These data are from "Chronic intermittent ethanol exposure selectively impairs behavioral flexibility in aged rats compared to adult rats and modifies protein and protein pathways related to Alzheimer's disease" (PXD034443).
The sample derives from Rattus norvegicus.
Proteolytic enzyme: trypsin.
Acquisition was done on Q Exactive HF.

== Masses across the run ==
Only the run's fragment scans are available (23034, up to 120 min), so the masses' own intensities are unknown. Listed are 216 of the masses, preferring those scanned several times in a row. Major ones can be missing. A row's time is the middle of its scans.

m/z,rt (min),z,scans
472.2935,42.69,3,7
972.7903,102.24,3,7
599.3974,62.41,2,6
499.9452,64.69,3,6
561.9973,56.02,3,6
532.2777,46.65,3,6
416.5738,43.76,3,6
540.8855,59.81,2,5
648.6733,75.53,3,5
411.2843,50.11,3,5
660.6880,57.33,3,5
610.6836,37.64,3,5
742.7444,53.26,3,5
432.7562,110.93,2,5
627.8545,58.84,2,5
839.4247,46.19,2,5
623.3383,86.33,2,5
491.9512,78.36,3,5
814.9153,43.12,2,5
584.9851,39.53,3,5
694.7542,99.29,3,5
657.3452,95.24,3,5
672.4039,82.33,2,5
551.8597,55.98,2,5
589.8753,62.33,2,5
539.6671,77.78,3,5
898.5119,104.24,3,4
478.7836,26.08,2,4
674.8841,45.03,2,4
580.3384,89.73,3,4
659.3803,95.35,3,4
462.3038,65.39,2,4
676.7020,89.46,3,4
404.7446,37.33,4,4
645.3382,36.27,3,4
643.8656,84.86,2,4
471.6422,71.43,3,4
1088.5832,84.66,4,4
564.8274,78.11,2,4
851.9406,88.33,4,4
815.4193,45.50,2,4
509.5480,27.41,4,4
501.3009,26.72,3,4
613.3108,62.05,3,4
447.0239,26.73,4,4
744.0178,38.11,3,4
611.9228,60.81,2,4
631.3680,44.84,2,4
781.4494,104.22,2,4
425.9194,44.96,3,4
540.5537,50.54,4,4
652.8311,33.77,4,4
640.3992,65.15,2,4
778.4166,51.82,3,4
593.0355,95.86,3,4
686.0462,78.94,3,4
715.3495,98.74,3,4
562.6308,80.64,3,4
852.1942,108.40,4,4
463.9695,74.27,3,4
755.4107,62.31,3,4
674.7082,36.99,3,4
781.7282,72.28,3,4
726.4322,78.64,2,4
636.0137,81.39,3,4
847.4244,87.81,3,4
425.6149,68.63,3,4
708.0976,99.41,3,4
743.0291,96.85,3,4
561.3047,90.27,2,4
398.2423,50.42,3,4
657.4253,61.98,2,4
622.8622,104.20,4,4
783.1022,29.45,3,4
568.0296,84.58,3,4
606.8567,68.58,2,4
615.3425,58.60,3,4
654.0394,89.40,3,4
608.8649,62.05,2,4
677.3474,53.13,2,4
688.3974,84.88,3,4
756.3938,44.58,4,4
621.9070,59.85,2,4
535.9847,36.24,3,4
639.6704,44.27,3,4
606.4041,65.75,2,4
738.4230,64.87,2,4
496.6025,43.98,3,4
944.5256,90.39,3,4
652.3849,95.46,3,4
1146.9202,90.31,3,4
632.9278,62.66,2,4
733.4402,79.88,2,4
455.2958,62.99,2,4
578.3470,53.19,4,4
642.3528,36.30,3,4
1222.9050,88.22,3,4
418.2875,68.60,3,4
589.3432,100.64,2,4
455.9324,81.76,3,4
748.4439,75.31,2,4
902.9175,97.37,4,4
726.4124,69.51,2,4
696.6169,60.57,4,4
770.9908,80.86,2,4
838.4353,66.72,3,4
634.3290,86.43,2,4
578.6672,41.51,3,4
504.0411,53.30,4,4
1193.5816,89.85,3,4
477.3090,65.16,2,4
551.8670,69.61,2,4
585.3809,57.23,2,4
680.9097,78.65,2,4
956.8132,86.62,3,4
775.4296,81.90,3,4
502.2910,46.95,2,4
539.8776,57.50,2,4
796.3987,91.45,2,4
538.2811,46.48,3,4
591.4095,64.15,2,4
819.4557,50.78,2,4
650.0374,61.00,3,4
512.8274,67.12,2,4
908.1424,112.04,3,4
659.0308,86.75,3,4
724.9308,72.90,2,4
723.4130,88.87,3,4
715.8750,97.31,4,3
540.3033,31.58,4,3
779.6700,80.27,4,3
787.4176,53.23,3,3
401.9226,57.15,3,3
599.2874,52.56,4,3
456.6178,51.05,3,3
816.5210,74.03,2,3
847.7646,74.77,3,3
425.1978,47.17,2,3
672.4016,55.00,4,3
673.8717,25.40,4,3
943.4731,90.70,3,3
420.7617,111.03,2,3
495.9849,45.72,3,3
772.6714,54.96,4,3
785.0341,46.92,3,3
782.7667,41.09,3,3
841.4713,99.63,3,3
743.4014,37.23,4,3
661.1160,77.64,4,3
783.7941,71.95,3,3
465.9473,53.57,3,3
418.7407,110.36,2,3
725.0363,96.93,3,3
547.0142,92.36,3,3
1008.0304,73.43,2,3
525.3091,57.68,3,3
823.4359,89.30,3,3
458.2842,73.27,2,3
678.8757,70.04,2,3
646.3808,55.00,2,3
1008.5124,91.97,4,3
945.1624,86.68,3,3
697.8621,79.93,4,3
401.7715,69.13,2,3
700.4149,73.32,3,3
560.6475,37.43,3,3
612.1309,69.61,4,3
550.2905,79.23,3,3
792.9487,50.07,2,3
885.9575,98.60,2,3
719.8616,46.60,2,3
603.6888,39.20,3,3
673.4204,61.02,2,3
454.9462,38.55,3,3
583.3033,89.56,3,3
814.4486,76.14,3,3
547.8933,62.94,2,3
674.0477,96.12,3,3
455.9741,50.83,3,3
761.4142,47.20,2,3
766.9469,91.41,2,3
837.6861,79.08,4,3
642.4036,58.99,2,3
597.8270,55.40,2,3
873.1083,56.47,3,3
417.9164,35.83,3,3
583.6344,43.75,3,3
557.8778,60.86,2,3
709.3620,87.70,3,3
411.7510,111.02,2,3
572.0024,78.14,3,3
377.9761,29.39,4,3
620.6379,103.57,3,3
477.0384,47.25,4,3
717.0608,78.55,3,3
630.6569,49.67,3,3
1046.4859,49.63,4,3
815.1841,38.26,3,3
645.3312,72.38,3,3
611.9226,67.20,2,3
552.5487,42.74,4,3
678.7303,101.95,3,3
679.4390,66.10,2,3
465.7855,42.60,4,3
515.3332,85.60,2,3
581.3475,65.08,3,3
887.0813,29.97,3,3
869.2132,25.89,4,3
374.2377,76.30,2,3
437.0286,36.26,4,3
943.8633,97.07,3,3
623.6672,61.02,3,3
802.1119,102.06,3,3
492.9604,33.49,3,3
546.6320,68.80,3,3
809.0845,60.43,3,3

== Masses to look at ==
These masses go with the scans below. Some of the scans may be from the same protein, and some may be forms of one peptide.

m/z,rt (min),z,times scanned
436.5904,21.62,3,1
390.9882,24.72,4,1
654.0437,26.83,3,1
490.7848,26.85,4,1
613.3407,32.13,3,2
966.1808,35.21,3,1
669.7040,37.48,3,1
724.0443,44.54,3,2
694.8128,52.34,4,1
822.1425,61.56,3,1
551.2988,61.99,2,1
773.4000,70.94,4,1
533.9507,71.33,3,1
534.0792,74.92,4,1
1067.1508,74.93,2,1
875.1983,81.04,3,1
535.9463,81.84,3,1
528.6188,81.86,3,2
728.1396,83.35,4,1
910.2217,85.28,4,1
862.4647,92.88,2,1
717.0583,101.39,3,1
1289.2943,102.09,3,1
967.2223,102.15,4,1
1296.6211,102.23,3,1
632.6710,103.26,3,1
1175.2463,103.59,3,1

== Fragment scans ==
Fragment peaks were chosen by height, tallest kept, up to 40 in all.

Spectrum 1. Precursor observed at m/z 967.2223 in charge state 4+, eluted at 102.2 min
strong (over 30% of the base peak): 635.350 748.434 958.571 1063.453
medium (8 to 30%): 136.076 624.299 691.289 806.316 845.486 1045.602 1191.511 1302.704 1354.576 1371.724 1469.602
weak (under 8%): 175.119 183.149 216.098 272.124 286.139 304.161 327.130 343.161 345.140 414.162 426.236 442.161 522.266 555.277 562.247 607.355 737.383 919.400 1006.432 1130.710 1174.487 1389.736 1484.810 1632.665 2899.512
Best hit: [+304.2071]-C[+57.0215]GILPISQESLILGDVAYYDYQGSLDEEEER - firm
Protein: Gamma-adducin (Add3, Q62847)
Fragment matches: 175.119: y1; 304.161: y2; 562.247: y4; 691.289: y5; 806.316: y6; 919.400: y7; 1006.432: y8; 1063.453: y9; 1191.511: y10; 1354.576: y11; 1469.602: y12; 1632.665: y13; 522.266: b2; 635.350: b3; 748.434: b4; 845.486: b5; 958.571: b6; 1045.602: b7; 1302.704: b9; 1389.736: b10; 1174.487: y10-NH3; 1371.724: b10-H2O; 1484.810: b11-H2O; 607.355: a3; 216.098: internal SQ; 272.124: internal GDV; 286.139: internal LGD; 327.130: internal SQE-H2O; 343.161: internal GDVA; 345.140: internal SQE; 426.236: internal PISQ; 442.161: internal YYD; 555.277: internal PISQE; 136.076: imm. Y

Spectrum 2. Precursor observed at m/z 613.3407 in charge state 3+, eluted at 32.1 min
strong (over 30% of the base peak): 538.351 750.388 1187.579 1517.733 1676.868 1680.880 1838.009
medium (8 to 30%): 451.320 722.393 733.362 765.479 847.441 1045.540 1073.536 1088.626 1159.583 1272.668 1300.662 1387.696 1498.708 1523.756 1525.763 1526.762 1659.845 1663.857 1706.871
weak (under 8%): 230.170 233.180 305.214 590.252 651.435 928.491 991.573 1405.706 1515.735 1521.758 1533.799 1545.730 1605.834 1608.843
Best hit: [+304.2071]-RC[+57.0215]EPPENISK[+304.2071] - firm
Protein: MAP7 domain-containing protein 2 (Map7d2, D4A4L4)
Fragment matches: 451.320: y1; 538.351: y2; 651.435: y3; 765.479: y4; 991.573: y6; 1088.626: y7; 750.388: b3; 847.441: b4; 1073.536: b6; 1187.579: b7; 1300.662: b8; 1387.696: b9; 733.362: b3-NH3; 722.393: a3; 1045.540: a6; 1159.583: a7; 1272.668: a8; 1838.009: precursor; 305.214: tag ion

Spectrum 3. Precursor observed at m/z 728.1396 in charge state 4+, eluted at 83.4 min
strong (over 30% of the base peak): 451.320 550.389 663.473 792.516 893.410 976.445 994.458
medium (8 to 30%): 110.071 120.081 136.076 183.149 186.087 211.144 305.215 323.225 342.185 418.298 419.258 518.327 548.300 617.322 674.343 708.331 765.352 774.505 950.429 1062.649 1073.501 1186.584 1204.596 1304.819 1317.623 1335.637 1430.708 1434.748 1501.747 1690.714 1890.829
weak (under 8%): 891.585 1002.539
Best hit: [+304.2071]-NEC[+57.0215]GQTPLMLAAEQGNVEIVK[+304.2071] - firm
Protein: Kinase D-interacting substrate of 220 kDa (Kidins220, Q9EQG6)
Fragment matches: 451.320: y1; 550.389: y2; 663.473: y3; 792.516: y4; 891.585: y5; 1062.649: y7; 419.258: b1; 548.300: b2; 708.331: b3; 765.352: b4; 893.410: b5; 994.458: b6; 1204.596: b8; 1335.637: b9; 774.505: y4-H2O; 976.445: b6-H2O; 1073.501: b7-H2O; 1186.584: b8-H2O; 1317.623: b9-H2O; 1430.708: b10-H2O; 1501.747: b11-H2O; 183.149: internal PL-CO; 186.087: internal GQ; 211.144: internal PL; 342.185: internal PLM; 305.215: tag ion

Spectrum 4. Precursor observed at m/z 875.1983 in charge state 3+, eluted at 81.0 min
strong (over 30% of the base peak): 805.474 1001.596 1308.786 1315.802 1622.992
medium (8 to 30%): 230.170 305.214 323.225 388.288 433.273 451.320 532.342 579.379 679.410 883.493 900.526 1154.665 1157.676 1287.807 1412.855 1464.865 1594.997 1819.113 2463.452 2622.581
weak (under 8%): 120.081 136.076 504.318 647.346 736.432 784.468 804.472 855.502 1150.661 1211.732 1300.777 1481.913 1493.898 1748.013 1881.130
Best hit: [+304.2071]-QVFGFK[+304.2071]PPIPVPEQK[+304.2071] - firm
Protein: RCG40012, isoform CRA_a (Pgm2l1, A6I6M0)
Fragment matches: 451.320: y1; 579.379: y2; 805.474: y4; 1001.596: y6; 1211.732: y8; 1308.786: y9; 433.273: b1; 532.342: b2; 679.410: b3; 736.432: b4; 883.493: b5; 1315.802: b6; 1412.855: b7; 1622.992: b9; 1819.113: b11; 855.502: a5; 1287.807: a6; 1594.997: a9; 504.318: internal PPIPV; 784.468: internal FGFK[+304.2071]; 120.081: imm. F; 305.214: tag ion

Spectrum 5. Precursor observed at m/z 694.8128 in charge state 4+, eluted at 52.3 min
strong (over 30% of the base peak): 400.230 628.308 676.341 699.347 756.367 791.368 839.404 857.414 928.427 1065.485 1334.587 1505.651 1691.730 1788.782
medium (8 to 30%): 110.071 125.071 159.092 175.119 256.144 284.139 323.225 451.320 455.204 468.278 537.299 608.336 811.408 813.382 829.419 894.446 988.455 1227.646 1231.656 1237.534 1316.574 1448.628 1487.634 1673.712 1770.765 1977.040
Best hit: [+304.2071]-YC[+57.0215]AGTMPWGNPGDHHDFEPQR - firm
Protein: Diacylglycerol kinase iota (Dgki, F1MAB7)
Fragment matches: 175.119: y1; 400.230: y3; 676.341: y5; 791.368: y6; 928.427: y7; 1065.485: y8; 1237.534: y10; 1334.587: y11; 1448.628: y12; 1505.651: y13; 1691.730: y14; 1788.782: y15; 468.278: b1; 628.308: b2; 699.347: b3; 756.367: b4; 857.414: b5; 988.455: b6; 1316.574: y11-H2O; 1487.634: y13-H2O; 1673.712: y14-H2O; 1770.765: y15-H2O; 839.404: b5-H2O; 829.419: a5; 256.144: internal PW-CO; 284.139: internal PW; 455.204: internal PWGN; 110.071: imm. H; 159.092: imm. W

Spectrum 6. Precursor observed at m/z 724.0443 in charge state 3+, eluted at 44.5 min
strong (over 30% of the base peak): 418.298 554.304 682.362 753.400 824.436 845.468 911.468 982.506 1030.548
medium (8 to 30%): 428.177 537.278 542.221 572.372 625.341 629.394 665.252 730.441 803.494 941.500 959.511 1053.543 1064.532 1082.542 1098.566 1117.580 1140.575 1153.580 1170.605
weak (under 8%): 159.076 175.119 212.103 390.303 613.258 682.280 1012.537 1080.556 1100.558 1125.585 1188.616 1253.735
Best hit: [+304.2071]-LPGGTDNASAASAAGAPGPQR - firm
Protein: Neuronal pentraxin receptor (Nptxr, O35764)
Fragment matches: 175.119: y1; 554.304: y5; 625.341: y6; 682.362: y7; 753.400: y8; 824.436: y9; 911.468: y10; 982.506: y11; 1053.543: y12; 1140.575: y13; 418.298: b1; 572.372: b3; 629.394: b4; 730.441: b5; 845.468: b6; 959.511: b7; 1030.548: b8; 1117.580: b9; 1188.616: b10; 537.278: y5-NH3; 941.500: b7-H2O; 1012.537: b8-H2O; 1100.558: b9-NH3; 1170.605: b10-H2O; 390.303: a1; 159.076: internal GT; 212.103: internal PGG; 428.177: internal PGGTD; 542.221: internal PGGTDN

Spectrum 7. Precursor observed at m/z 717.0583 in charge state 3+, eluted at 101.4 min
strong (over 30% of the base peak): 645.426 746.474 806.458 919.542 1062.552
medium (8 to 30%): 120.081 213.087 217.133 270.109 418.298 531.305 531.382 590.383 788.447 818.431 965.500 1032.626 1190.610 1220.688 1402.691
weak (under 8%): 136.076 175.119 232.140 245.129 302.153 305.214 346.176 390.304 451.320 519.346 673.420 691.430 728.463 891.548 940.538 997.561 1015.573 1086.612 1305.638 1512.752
Best hit: [+304.2071]-LLNTPDGAPFTWWIGR at M+1 - firm
Protein: Contactin-associated protein like 5-3 (Cntnap5c, Q0V8T4)
Fragment matches: 175.119: y1; 232.140: y2; 531.305: y4; 818.431: y6; 965.500: y7; 1062.552: y8; 1190.610: y10; 1305.638: y11; 1402.691: y12; 418.298: b1; 531.382: b2; 645.426: b3; 746.474: b4; 1015.573: b7; 1086.612: b8; 728.463: b4-H2O; 940.538: b6-H2O; 997.561: b7-H2O; 390.304: a1; 213.087: internal PD; 217.133: internal PF-CO; 245.129: internal PF; 270.109: internal PDG; 346.176: internal PFT; 120.081: imm. F; 305.214: tag ion

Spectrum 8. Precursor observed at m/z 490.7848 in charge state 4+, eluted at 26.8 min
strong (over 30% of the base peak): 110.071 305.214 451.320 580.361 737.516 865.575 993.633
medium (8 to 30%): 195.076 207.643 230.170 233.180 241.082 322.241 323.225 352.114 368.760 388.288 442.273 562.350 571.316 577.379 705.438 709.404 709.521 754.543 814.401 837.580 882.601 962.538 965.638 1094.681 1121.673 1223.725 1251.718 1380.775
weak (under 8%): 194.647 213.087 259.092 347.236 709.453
Best hit: [+304.2071]-K[+304.2071]QQEEEEK[+304.2071] - firm
Protein: MAP7 domain-containing protein 2 (Map7d2, D4A4L4)
Fragment matches: 451.320: y1; 580.361: y2; 709.404: y3; 737.516: b1; 865.575: b2; 993.633: b3; 1251.718: b5; 562.350: y2-H2O; 709.521: a1; 837.580: a2; 965.638: a3; 1223.725: a5; 241.082: internal EE-H2O; 259.092: internal EE; 305.214: tag ion

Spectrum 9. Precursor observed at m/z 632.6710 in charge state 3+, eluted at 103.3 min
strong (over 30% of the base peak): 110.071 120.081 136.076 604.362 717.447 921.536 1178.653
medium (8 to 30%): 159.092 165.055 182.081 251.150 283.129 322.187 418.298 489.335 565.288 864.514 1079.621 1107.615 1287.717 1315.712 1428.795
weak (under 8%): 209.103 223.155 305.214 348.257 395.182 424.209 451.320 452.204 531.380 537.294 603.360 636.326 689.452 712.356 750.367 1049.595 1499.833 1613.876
Best hit: [+304.2071]-LADLFGWAHLANTY - firm
Protein: Gamma-adducin (Add3, Q62847)
Fragment matches: 182.081: y1; 283.129: y2; 418.298: b1; 489.335: b2; 604.362: b3; 717.447: b4; 864.514: b5; 921.536: b6; 1107.615: b7; 1178.653: b8; 1315.712: b9; 1428.795: b10; 1499.833: b11; 1613.876: b12; 689.452: a4; 1079.621: a7; 1287.717: a9; 209.103: internal AH; 223.155: internal HL-CO; 251.150: internal HL; 322.187: internal AHL; 395.182: internal WAH; 452.204: internal GWAH; 110.071: imm. H; 120.081: imm. F; 136.076: imm. Y; 159.092: imm. W; 305.214: tag ion

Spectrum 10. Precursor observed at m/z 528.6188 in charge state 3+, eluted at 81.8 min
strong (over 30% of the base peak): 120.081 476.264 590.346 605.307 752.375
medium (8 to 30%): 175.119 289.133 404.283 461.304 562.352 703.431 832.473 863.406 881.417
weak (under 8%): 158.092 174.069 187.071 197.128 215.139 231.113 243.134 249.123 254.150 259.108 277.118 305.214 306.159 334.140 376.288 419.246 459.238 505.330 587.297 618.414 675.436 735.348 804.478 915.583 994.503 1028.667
Best hit: [+304.2071]-VGEIEFEGLMR - firm
Protein: Gamma-adducin (Add3, Q62847)
Fragment matches: 175.119: y1; 306.159: y2; 419.246: y3; 476.264: y4; 605.307: y5; 752.375: y6; 881.417: y7; 994.503: y8; 404.283: b1; 461.304: b2; 590.346: b3; 703.431: b4; 832.473: b5; 158.092: y1-NH3; 289.133: y2-NH3; 459.238: y4-NH3; 587.297: y5-H2O; 735.348: y6-NH3; 863.406: y7-H2O; 376.288: a1; 562.352: a3; 675.436: a4; 804.478: a5; 187.071: internal GE; 215.139: internal EI-CO; 243.134: internal EI; 249.123: internal EF-CO; 259.108: internal EF-H2O; 277.118: internal EF; 334.140: internal FEG; 120.081: imm. F; 305.214: tag ion

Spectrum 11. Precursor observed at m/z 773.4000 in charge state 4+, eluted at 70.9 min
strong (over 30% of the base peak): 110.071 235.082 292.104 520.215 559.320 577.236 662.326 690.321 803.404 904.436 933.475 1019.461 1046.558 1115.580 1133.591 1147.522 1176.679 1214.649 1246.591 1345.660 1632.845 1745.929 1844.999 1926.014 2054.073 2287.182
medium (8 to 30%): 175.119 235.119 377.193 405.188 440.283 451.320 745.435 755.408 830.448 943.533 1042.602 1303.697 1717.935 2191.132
Best hit: [+304.2071]-HN[-17.0265]GIDGLIPHQYIVVQDTEDGVVER - speculative; or [+304.2071]-HNGIDGLIPHQ[-17.0265]YIVVQDTEDGVVER - speculative
These differ only in where the modification sits.
Protein: SLIT-ROBO Rho GTPase-activating protein 2 (Srgap2, D4A208), if the peptide is right
Fragment matches (first sequence): 175.119: y1; 559.320: y5; 904.436: y8; 1019.461: y9; 1147.522: y10; 1246.591: y11; 1345.660: y12; 1632.845: b12; 1745.929: b13; 1844.999: b14; 1717.935: a13; 110.071: imm. H

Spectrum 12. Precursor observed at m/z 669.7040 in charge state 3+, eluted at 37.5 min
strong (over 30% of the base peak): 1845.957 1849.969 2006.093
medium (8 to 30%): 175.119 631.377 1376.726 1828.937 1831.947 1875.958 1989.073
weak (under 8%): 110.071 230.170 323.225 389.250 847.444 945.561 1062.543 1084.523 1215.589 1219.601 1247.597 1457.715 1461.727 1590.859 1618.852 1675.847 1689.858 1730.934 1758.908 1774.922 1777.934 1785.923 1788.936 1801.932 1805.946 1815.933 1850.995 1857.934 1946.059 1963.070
Best hit: [+304.2071]-K[+304.2071]GESQTDIEITR and a sodium ion in place of a proton (+21.982 Da), position not fixed by the fragments - tentative
Protein: T-complex protein 1 subunit gamma (Cct3, Q6P502), if the peptide is right
Fragment matches: 175.119: y1; 389.250: y3; 631.377: y5; 847.444: y7; 1062.543: y9; 945.561: b3; 1376.726: b7; 1618.852: b9; 1590.859: a9

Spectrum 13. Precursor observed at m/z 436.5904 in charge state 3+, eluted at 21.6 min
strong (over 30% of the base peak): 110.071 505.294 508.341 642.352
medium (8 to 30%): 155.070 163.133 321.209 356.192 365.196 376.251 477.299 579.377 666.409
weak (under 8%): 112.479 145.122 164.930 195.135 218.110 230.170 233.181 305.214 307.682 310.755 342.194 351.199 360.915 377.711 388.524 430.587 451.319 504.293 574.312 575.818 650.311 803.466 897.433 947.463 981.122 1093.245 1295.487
Best hit: [+304.2071]-AEHSAGK[+304.2071] - firm
Protein: MAP7 domain-containing protein 2 (Map7d2, D4A4L4)
Fragment matches: 451.319: y1; 508.341: y2; 579.377: y3; 666.409: y4; 803.466: y5; 376.251: b1; 505.294: b2; 642.352: b3; 365.196: b4 2+; 356.192: b4-H2O 2+; 477.299: a2; 430.587: precursor-H2O 3+; 110.071: imm. H; 305.214: tag ion

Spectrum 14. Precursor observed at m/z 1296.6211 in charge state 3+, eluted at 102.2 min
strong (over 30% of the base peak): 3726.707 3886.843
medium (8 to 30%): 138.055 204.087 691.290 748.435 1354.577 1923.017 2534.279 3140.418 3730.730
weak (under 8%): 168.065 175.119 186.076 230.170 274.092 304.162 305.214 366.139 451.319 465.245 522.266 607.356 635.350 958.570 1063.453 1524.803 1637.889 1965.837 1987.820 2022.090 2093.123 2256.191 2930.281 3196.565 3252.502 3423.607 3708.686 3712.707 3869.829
Relative to scan 1, the neutral mass is about 21.98 Da heavier. Shared peaks include that scan's b3, b4, b6, y1, y2, y5, y9 and y11.
Best hit: [+304.2071]-C[+57.0215]GILPISQESLILGDVAYYDYQGSLDEEEER and a sodium ion in place of a proton (+21.982 Da), position not fixed by the fragments - good
Protein: Gamma-adducin (Add3, Q62847)
Fragment matches: 175.119: y1; 304.162: y2; 691.290: y5; 1063.453: y9; 1354.577: y11; 1965.837: y16; 2930.281: y25; 3140.418: y27; 3423.607: y30; 465.245: b1; 522.266: b2; 635.350: b3; 748.435: b4; 958.570: b6; 1524.803: b11; 1637.889: b12; 1923.017: b15; 2022.090: b16; 2093.123: b17; 2256.191: b18; 2534.279: b20; 607.356: a3; 305.214: tag ion

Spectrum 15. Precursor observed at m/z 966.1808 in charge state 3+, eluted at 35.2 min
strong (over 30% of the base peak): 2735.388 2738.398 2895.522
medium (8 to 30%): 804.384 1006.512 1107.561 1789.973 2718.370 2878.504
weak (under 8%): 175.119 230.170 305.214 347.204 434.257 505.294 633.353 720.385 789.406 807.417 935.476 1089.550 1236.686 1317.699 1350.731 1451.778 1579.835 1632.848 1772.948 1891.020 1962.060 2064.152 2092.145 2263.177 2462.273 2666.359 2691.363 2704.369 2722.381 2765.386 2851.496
Best hit: [+304.2071]-EAQSSQATPLQTNK[+304.2071]PGSSEATR - firm
Protein: 5'-3' exoribonuclease 1 (Xrn1, D4ABN8)
Fragment matches: 175.119: y1; 347.204: y3; 804.384: y8; 1236.686: y9; 1350.731: y10; 1451.778: y11; 1579.835: y12; 1789.973: y14; 1891.020: y15; 1962.060: y16; 434.257: b1; 505.294: b2; 633.353: b3; 720.385: b4; 807.417: b5; 935.476: b6; 1006.512: b7; 1107.561: b8; 1317.699: b10; 1772.948: y14-NH3; 789.406: b5-H2O; 1089.550: b8-H2O; 305.214: tag ion

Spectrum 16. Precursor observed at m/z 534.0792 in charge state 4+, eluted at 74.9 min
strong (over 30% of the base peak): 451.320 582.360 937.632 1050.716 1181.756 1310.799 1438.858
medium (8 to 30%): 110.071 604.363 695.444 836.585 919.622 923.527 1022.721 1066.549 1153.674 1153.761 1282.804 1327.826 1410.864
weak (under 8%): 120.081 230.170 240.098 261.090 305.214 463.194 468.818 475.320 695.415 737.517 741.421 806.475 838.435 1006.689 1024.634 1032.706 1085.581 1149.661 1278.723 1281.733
Best hit: [+304.2071]-K[+304.2071]VTLMEQLMK[+304.2071] - firm
Protein: RCG40012, isoform CRA_a (Pgm2l1, A6I6M0)
Fragment matches: 451.320: y1; 582.360: y2; 695.444: y3; 737.517: b1; 836.585: b2; 937.632: b3; 1050.716: b4; 1181.756: b5; 1310.799: b6; 1438.858: b7; 806.475: y4-NH3; 919.622: b3-H2O; 1032.706: b4-H2O; 1022.721: a4; 1153.761: a5; 1282.804: a6; 1410.864: a7; 261.090: internal ME; 305.214: tag ion

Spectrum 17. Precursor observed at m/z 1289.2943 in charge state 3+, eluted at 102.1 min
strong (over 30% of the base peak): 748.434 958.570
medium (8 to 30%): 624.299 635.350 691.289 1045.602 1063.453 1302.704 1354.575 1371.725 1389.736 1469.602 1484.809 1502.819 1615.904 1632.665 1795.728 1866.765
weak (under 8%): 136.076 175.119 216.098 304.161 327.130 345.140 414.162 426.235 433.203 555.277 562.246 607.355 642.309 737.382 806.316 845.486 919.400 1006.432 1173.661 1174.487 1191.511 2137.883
The same neutral mass as scan 1, at another charge and at about the same time. Recurring here: scan 1's y6, y7, y8, y9, y10, y11, y12 and y13.
Best hit: [+304.2071]-C[+57.0215]GILPISQESLILGDVAYYDYQGSLDEEEER - firm
Protein: Gamma-adducin (Add3, Q62847)
Fragment matches: 175.119: y1; 304.161: y2; 433.203: y3; 562.246: y4; 691.289: y5; 806.316: y6; 919.400: y7; 1006.432: y8; 1063.453: y9; 1191.511: y10; 1354.575: y11; 1469.602: y12; 1632.665: y13; 1795.728: y14; 1866.765: y15; 2137.883: y18; 635.350: b3; 748.434: b4; 845.486: b5; 958.570: b6; 1045.602: b7; 1173.661: b8; 1302.704: b9; 1389.736: b10; 1502.819: b11; 1615.904: b12; 1174.487: y10-NH3; 1371.725: b10-H2O; 1484.809: b11-H2O; 607.355: a3; 216.098: internal SQ; 327.130: internal SQE-H2O; 345.140: internal SQE; 426.235: internal PISQ; 555.277: internal PISQE; 642.309: internal PISQES; 136.076: imm. Y

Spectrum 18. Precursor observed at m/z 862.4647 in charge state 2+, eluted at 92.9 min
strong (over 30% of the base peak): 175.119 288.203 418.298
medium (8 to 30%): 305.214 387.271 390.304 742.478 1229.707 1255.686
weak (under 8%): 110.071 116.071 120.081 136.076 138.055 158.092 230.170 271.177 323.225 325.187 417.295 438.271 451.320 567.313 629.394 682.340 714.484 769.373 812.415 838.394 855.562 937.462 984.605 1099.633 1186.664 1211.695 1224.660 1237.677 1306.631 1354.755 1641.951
Best hit: [+304.2071]-IPGGIIEDSC[+47.9847]VLR - good
Protein: T-complex protein 1 subunit gamma (Cct3, Q6P502)
Fragment matches: 175.119: y1; 288.203: y2; 387.271: y3; 1306.631: y12; 418.298: b1; 629.394: b4; 742.478: b5; 855.562: b6; 984.605: b7; 1099.633: b8; 1186.664: b9; 158.092: y1-NH3; 271.177: y2-NH3; 390.304: a1; 714.484: a5; 325.187: internal PGGI; 438.271: internal PGGII; 567.313: internal PGGIIE; 305.214: tag ion

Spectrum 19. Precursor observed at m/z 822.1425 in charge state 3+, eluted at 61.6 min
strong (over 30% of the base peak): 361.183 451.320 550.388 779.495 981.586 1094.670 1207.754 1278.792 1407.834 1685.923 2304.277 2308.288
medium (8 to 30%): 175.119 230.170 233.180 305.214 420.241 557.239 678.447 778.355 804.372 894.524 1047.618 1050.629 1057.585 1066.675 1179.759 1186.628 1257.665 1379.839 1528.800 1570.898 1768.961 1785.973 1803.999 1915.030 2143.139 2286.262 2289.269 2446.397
Best hit: [+304.2071]-DK[+304.2071]EIIAEYDTQVK[+304.2071] - firm
Protein: SLIT-ROBO Rho GTPase-activating protein 2 (Srgap2, D4A208)
Fragment matches: 451.320: y1; 550.388: y2; 678.447: y3; 779.495: y4; 894.524: y5; 1057.585: y6; 1186.628: y7; 1257.665: y8; 420.241: b1; 981.586: b3; 1094.670: b4; 1207.754: b5; 1278.792: b6; 1407.834: b7; 1570.898: b8; 1685.923: b9; 1915.030: b11; 1768.961: b10-H2O; 1066.675: a4; 1179.759: a5; 1379.839: a7; 305.214: tag ion

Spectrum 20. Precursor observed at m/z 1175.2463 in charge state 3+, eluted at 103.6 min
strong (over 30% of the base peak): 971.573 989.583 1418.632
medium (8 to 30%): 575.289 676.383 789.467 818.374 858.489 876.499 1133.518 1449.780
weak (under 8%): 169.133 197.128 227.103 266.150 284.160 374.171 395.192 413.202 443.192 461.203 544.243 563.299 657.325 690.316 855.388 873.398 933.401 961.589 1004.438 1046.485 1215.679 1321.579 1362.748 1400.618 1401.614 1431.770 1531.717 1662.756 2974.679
Best hit: [+304.2071]-EELISIPEFSPVSEMIPGMSLDQN[+0.9840]GTGNAR - firm
Protein: MAP7 domain-containing protein 2 (Map7d2, D4A4L4)
Fragment matches: 575.289: y6; 690.316: y7; 818.374: y8; 933.401: y9; 1046.485: y10; 1133.518: y11; 1321.579: y13; 1418.632: y14; 1531.717: y15; 1662.756: y16; 563.299: b2; 676.383: b3; 789.467: b4; 876.499: b5; 989.583: b6; 1215.679: b8; 1362.748: b9; 1449.780: b10; 1400.618: y14-H2O; 1401.614: y14-NH3; 858.489: b5-H2O; 971.573: b6-H2O; 1431.770: b10-H2O; 961.589: a6; 169.133: internal PV-CO; 197.128: internal PV; 227.103: internal PE; 266.150: internal SPV-H2O; 284.160: internal SPV; 374.171: internal PEF; 413.202: internal PVSE; 461.203: internal PEFS; 544.243: internal PVSEM; 657.325: internal PEFSPV

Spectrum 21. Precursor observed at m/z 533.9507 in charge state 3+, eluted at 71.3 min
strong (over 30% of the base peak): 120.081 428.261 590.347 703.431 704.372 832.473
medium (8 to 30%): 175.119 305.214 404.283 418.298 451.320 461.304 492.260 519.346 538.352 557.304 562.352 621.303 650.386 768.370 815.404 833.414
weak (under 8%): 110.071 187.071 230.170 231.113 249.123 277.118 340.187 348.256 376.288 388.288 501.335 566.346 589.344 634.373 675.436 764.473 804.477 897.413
Against scan 10, the neutral mass is about 16.00 Da heavier. Recurring here: scan 10's b1, b2, b3, b4, b5 and y1. Shifted by that mass: scan 10's y4 to 492.260, y5 to 621.303, y6 to 768.370, y7 to 897.413.
Best hit: [+304.2071]-VGEIEFEGLM[+15.9949]R - firm
Protein: Gamma-adducin (Add3, Q62847)
Fragment matches: 175.119: y1; 492.260: y4; 621.303: y5; 768.370: y6; 897.413: y7; 404.283: b1; 461.304: b2; 590.347: b3; 703.431: b4; 832.473: b5; 428.261: y4-CH4SO; 557.304: y5-CH4SO; 704.372: y6-CH4SO; 833.414: y7-CH4SO; 376.288: a1; 562.352: a3; 675.436: a4; 804.477: a5; 187.071: internal GE; 249.123: internal EF-CO; 277.118: internal EF; 120.081: imm. F; 305.214: tag ion

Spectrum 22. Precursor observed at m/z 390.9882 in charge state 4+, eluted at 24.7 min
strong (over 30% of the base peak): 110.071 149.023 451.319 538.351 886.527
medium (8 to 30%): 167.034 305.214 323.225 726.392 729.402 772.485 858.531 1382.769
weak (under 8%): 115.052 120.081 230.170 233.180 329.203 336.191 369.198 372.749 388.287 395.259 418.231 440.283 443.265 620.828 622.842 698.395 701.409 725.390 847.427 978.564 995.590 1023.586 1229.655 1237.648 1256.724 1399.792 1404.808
Best hit: not identified

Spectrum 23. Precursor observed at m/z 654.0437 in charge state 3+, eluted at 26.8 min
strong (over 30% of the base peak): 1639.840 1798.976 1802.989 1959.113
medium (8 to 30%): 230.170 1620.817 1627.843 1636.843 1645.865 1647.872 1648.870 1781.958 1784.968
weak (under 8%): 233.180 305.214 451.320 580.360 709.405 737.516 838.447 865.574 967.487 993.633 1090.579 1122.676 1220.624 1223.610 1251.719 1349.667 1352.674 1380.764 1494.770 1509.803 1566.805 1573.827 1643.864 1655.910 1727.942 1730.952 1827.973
The same neutral mass as scan 8, in a different charge state and at about the same time. The peaks in common include that scan's b1, b2, b3, b5, y1, y2 and y3.
Best hit: [+304.2071]-K[+304.2071]QQEEEEK[+304.2071] - good
Protein: MAP7 domain-containing protein 2 (Map7d2, D4A4L4)
Fragment matches: 451.320: y1; 580.360: y2; 709.405: y3; 838.447: y4; 967.487: y5; 1223.610: y7; 737.516: b1; 865.574: b2; 993.633: b3; 1122.676: b4; 1251.719: b5; 1380.764: b6; 1509.803: b7; 305.214: tag ion

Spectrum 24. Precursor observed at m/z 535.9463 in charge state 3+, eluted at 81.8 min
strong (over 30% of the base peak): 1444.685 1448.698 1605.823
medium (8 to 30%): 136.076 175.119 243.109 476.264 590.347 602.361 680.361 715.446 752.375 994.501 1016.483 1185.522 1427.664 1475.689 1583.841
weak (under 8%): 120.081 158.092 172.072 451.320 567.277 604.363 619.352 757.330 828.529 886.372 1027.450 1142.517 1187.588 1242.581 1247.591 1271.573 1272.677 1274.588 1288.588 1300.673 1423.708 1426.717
Compared with scan 10, the neutral mass is about 21.98 Da heavier. The peaks in common include scan 10's b3, y1, y4 and y6. Moved by the same mass: that scan's y8 to 1016.483.
Best hit: [+304.2071]-VGEIEFEGLMR and a sodium ion in place of a proton (+21.982 Da), position not fixed by the fragments - good
Protein: Gamma-adducin (Add3, Q62847)
Fragment matches: 175.119: y1; 476.264: y4; 752.375: y6; 1016.483: y8; 590.347: b3; 1187.588: b8; 1300.673: b9; 158.092: y1-NH3; 886.372: y7-NH3; 1185.522: y10-NH3; 1272.677: a9; 1605.823: precursor; 120.081: imm. F

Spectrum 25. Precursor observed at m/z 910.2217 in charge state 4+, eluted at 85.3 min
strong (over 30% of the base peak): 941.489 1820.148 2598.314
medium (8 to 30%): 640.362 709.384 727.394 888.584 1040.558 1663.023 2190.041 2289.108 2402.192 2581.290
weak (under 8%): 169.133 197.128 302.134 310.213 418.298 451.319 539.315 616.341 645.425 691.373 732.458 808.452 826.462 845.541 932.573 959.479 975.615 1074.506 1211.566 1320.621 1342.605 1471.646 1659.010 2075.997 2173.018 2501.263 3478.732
Best hit: [+304.2071]-SFTSVDVPVIVNGK[+304.2071]DEMHDVEDELAQR - firm
Protein: Gamma-adducin (Add3, Q62847)
Fragment matches: 616.341: y5; 959.479: y8; 1074.506: y9; 1211.566: y10; 1342.605: y11; 1471.646: y12; 2075.997: y15; 2190.041: y16; 2289.108: y17; 2402.192: y18; 2501.263: y19; 2598.314: y20; 539.315: b2; 640.362: b3; 727.394: b4; 826.462: b5; 941.489: b6; 1040.558: b7; 2173.018: y16-NH3; 2581.290: y20-NH3; 709.384: b4-H2O; 808.452: b5-H2O; 169.133: internal VP-CO; 197.128: internal VP; 302.134: internal SVD; 310.213: internal PVI

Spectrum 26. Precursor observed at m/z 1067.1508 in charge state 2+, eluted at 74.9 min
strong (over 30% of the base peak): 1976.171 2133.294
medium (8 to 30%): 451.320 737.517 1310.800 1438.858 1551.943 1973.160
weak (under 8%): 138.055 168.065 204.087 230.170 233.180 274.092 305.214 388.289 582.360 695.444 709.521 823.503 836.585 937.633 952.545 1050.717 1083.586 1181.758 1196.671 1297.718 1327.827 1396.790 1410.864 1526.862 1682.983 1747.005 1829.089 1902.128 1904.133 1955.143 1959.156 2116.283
Same neutral mass as scan 16, in a different charge state and at about the same time. The peaks in common include scan 16's b3, b4, b5, b6, b7, y1, y2 and y3.
Best hit: [+304.2071]-K[+304.2071]VTLMEQLMK[+304.2071] - firm
Protein: RCG40012, isoform CRA_a (Pgm2l1, A6I6M0)
Fragment matches: 451.320: y1; 582.360: y2; 695.444: y3; 823.503: y4; 952.545: y5; 1083.586: y6; 1196.671: y7; 1297.718: y8; 1396.790: y9; 737.517: b1; 836.585: b2; 937.633: b3; 1050.717: b4; 1181.758: b5; 1310.800: b6; 1438.858: b7; 1551.943: b8; 1682.983: b9; 709.521: a1; 1410.864: a7; 2133.294: precursor; 305.214: tag ion

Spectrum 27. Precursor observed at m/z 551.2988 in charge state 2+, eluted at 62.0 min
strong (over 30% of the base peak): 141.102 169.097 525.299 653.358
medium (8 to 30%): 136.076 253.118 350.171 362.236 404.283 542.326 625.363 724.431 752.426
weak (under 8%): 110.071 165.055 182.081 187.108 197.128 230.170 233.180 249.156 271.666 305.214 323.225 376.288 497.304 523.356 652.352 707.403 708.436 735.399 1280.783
Best hit: [+304.2071]-GYQVPAY - firm
Protein: Synaptogyrin 3 (Syngr3, D4ABK1)
Fragment matches: 182.081: y1; 253.118: y2; 350.171: y3; 362.236: b1; 525.299: b2; 653.358: b3; 752.426: b4; 735.399: b4-NH3; 497.304: a2; 625.363: a3; 724.431: a4; 141.102: internal PA-CO; 169.097: internal PA; 197.128: internal VP; 136.076: imm. Y; 305.214: tag ion

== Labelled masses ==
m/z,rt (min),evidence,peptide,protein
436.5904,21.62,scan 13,[+304.2071]-AEHSAGK[+304.2071],Map7d2
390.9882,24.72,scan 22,unlabelled,-
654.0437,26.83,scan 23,[+304.2071]-K[+304.2071]QQEEEEK[+304.2071],Map7d2
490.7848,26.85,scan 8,[+304.2071]-K[+304.2071]QQEEEEK[+304.2071],Map7d2
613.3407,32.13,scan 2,[+304.2071]-RC[+57.0215]EPPENISK[+304.2071],Map7d2
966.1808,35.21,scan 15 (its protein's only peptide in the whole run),[+304.2071]-EAQSSQATPLQTNK[+304.2071]PGSSEATR,Xrn1 (rests on one peptide)
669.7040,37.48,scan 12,"[+304.2071]-K[+304.2071]GESQTDIEITR plus a sodium ion in place of a proton (+21.982 Da), site not determined (only a guess)","Cct3, if the peptide is right"
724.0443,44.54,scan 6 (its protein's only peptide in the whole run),[+304.2071]-LPGGTDNASAASAAGAPGPQR,Nptxr (rests on one peptide)
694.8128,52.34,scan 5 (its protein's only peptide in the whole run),[+304.2071]-YC[+57.0215]AGTMPWGNPGDHHDFEPQR,Dgki (rests on one peptide)
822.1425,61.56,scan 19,[+304.2071]-DK[+304.2071]EIIAEYDTQVK[+304.2071],Srgap2
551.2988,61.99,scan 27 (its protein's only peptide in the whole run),[+304.2071]-GYQVPAY,Syngr3 (rests on one peptide)
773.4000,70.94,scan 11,[+304.2071]-HN[-17.0265]GIDGLIPHQYIVVQDTEDGVVER (only a guess),"Srgap2, if the peptide is right"
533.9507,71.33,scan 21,[+304.2071]-VGEIEFEGLM[+15.9949]R,Add3
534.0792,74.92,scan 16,[+304.2071]-K[+304.2071]VTLMEQLMK[+304.2071],Pgm2l1
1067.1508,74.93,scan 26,[+304.2071]-K[+304.2071]VTLMEQLMK[+304.2071],Pgm2l1
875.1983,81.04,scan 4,[+304.2071]-QVFGFK[+304.2071]PPIPVPEQK[+304.2071],Pgm2l1
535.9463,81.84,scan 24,"[+304.2071]-VGEIEFEGLMR plus a sodium ion in place of a proton (+21.982 Da), site not determined",Add3
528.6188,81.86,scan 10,[+304.2071]-VGEIEFEGLMR,Add3
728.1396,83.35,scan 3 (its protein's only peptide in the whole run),[+304.2071]-NEC[+57.0215]GQTPLMLAAEQGNVEIVK[+304.2071],Kidins220 (rests on one peptide)
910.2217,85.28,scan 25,[+304.2071]-SFTSVDVPVIVNGK[+304.2071]DEMHDVEDELAQR,Add3
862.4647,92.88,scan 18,[+304.2071]-IPGGIIEDSC[+47.9847]VLR,Cct3
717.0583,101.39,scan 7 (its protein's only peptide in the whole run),[+304.2071]-LLNTPDGAPFTWWIGR at M+1,Cntnap5c (rests on one peptide)
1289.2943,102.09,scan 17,[+304.2071]-C[+57.0215]GILPISQESLILGDVAYYDYQGSLDEEEER,Add3
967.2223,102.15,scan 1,[+304.2071]-C[+57.0215]GILPISQESLILGDVAYYDYQGSLDEEEER,Add3
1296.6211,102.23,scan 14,[+304.2071]-C[+57.0215]GILPISQESLILGDVAYYDYQGSLDEEEER + a sodium ion in place of a proton (+21.982 Da) (site open),Add3
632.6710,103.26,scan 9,[+304.2071]-LADLFGWAHLANTY,Add3
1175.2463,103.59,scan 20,[+304.2071]-EELISIPEFSPVSEMIPGMSLDQN[+0.9840]GTGNAR,Map7d2

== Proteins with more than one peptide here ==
- Scans 1, 9, 10, 14, 17, 21, 24 and 25: 4 peptides of Gamma-adducin (Add3, Q62847). These scans cover residues 147-160, 245-275, 366-376 and 618-644 of its 705 residues.
- Scans 2, 8, 13, 20 and 23: 4 peptides of MAP7 domain-containing protein 2 (Map7d2, D4A4L4). These scans cover residues 303-312, 416-422, 488-495 and 686-715 of its 763 residues.
- Scans 4, 16 and 26: 2 peptides of RCG40012, isoform CRA_a (Pgm2l1, A6I6M0). These scans cover residues 278-292 and 467-476 of its 621 residues.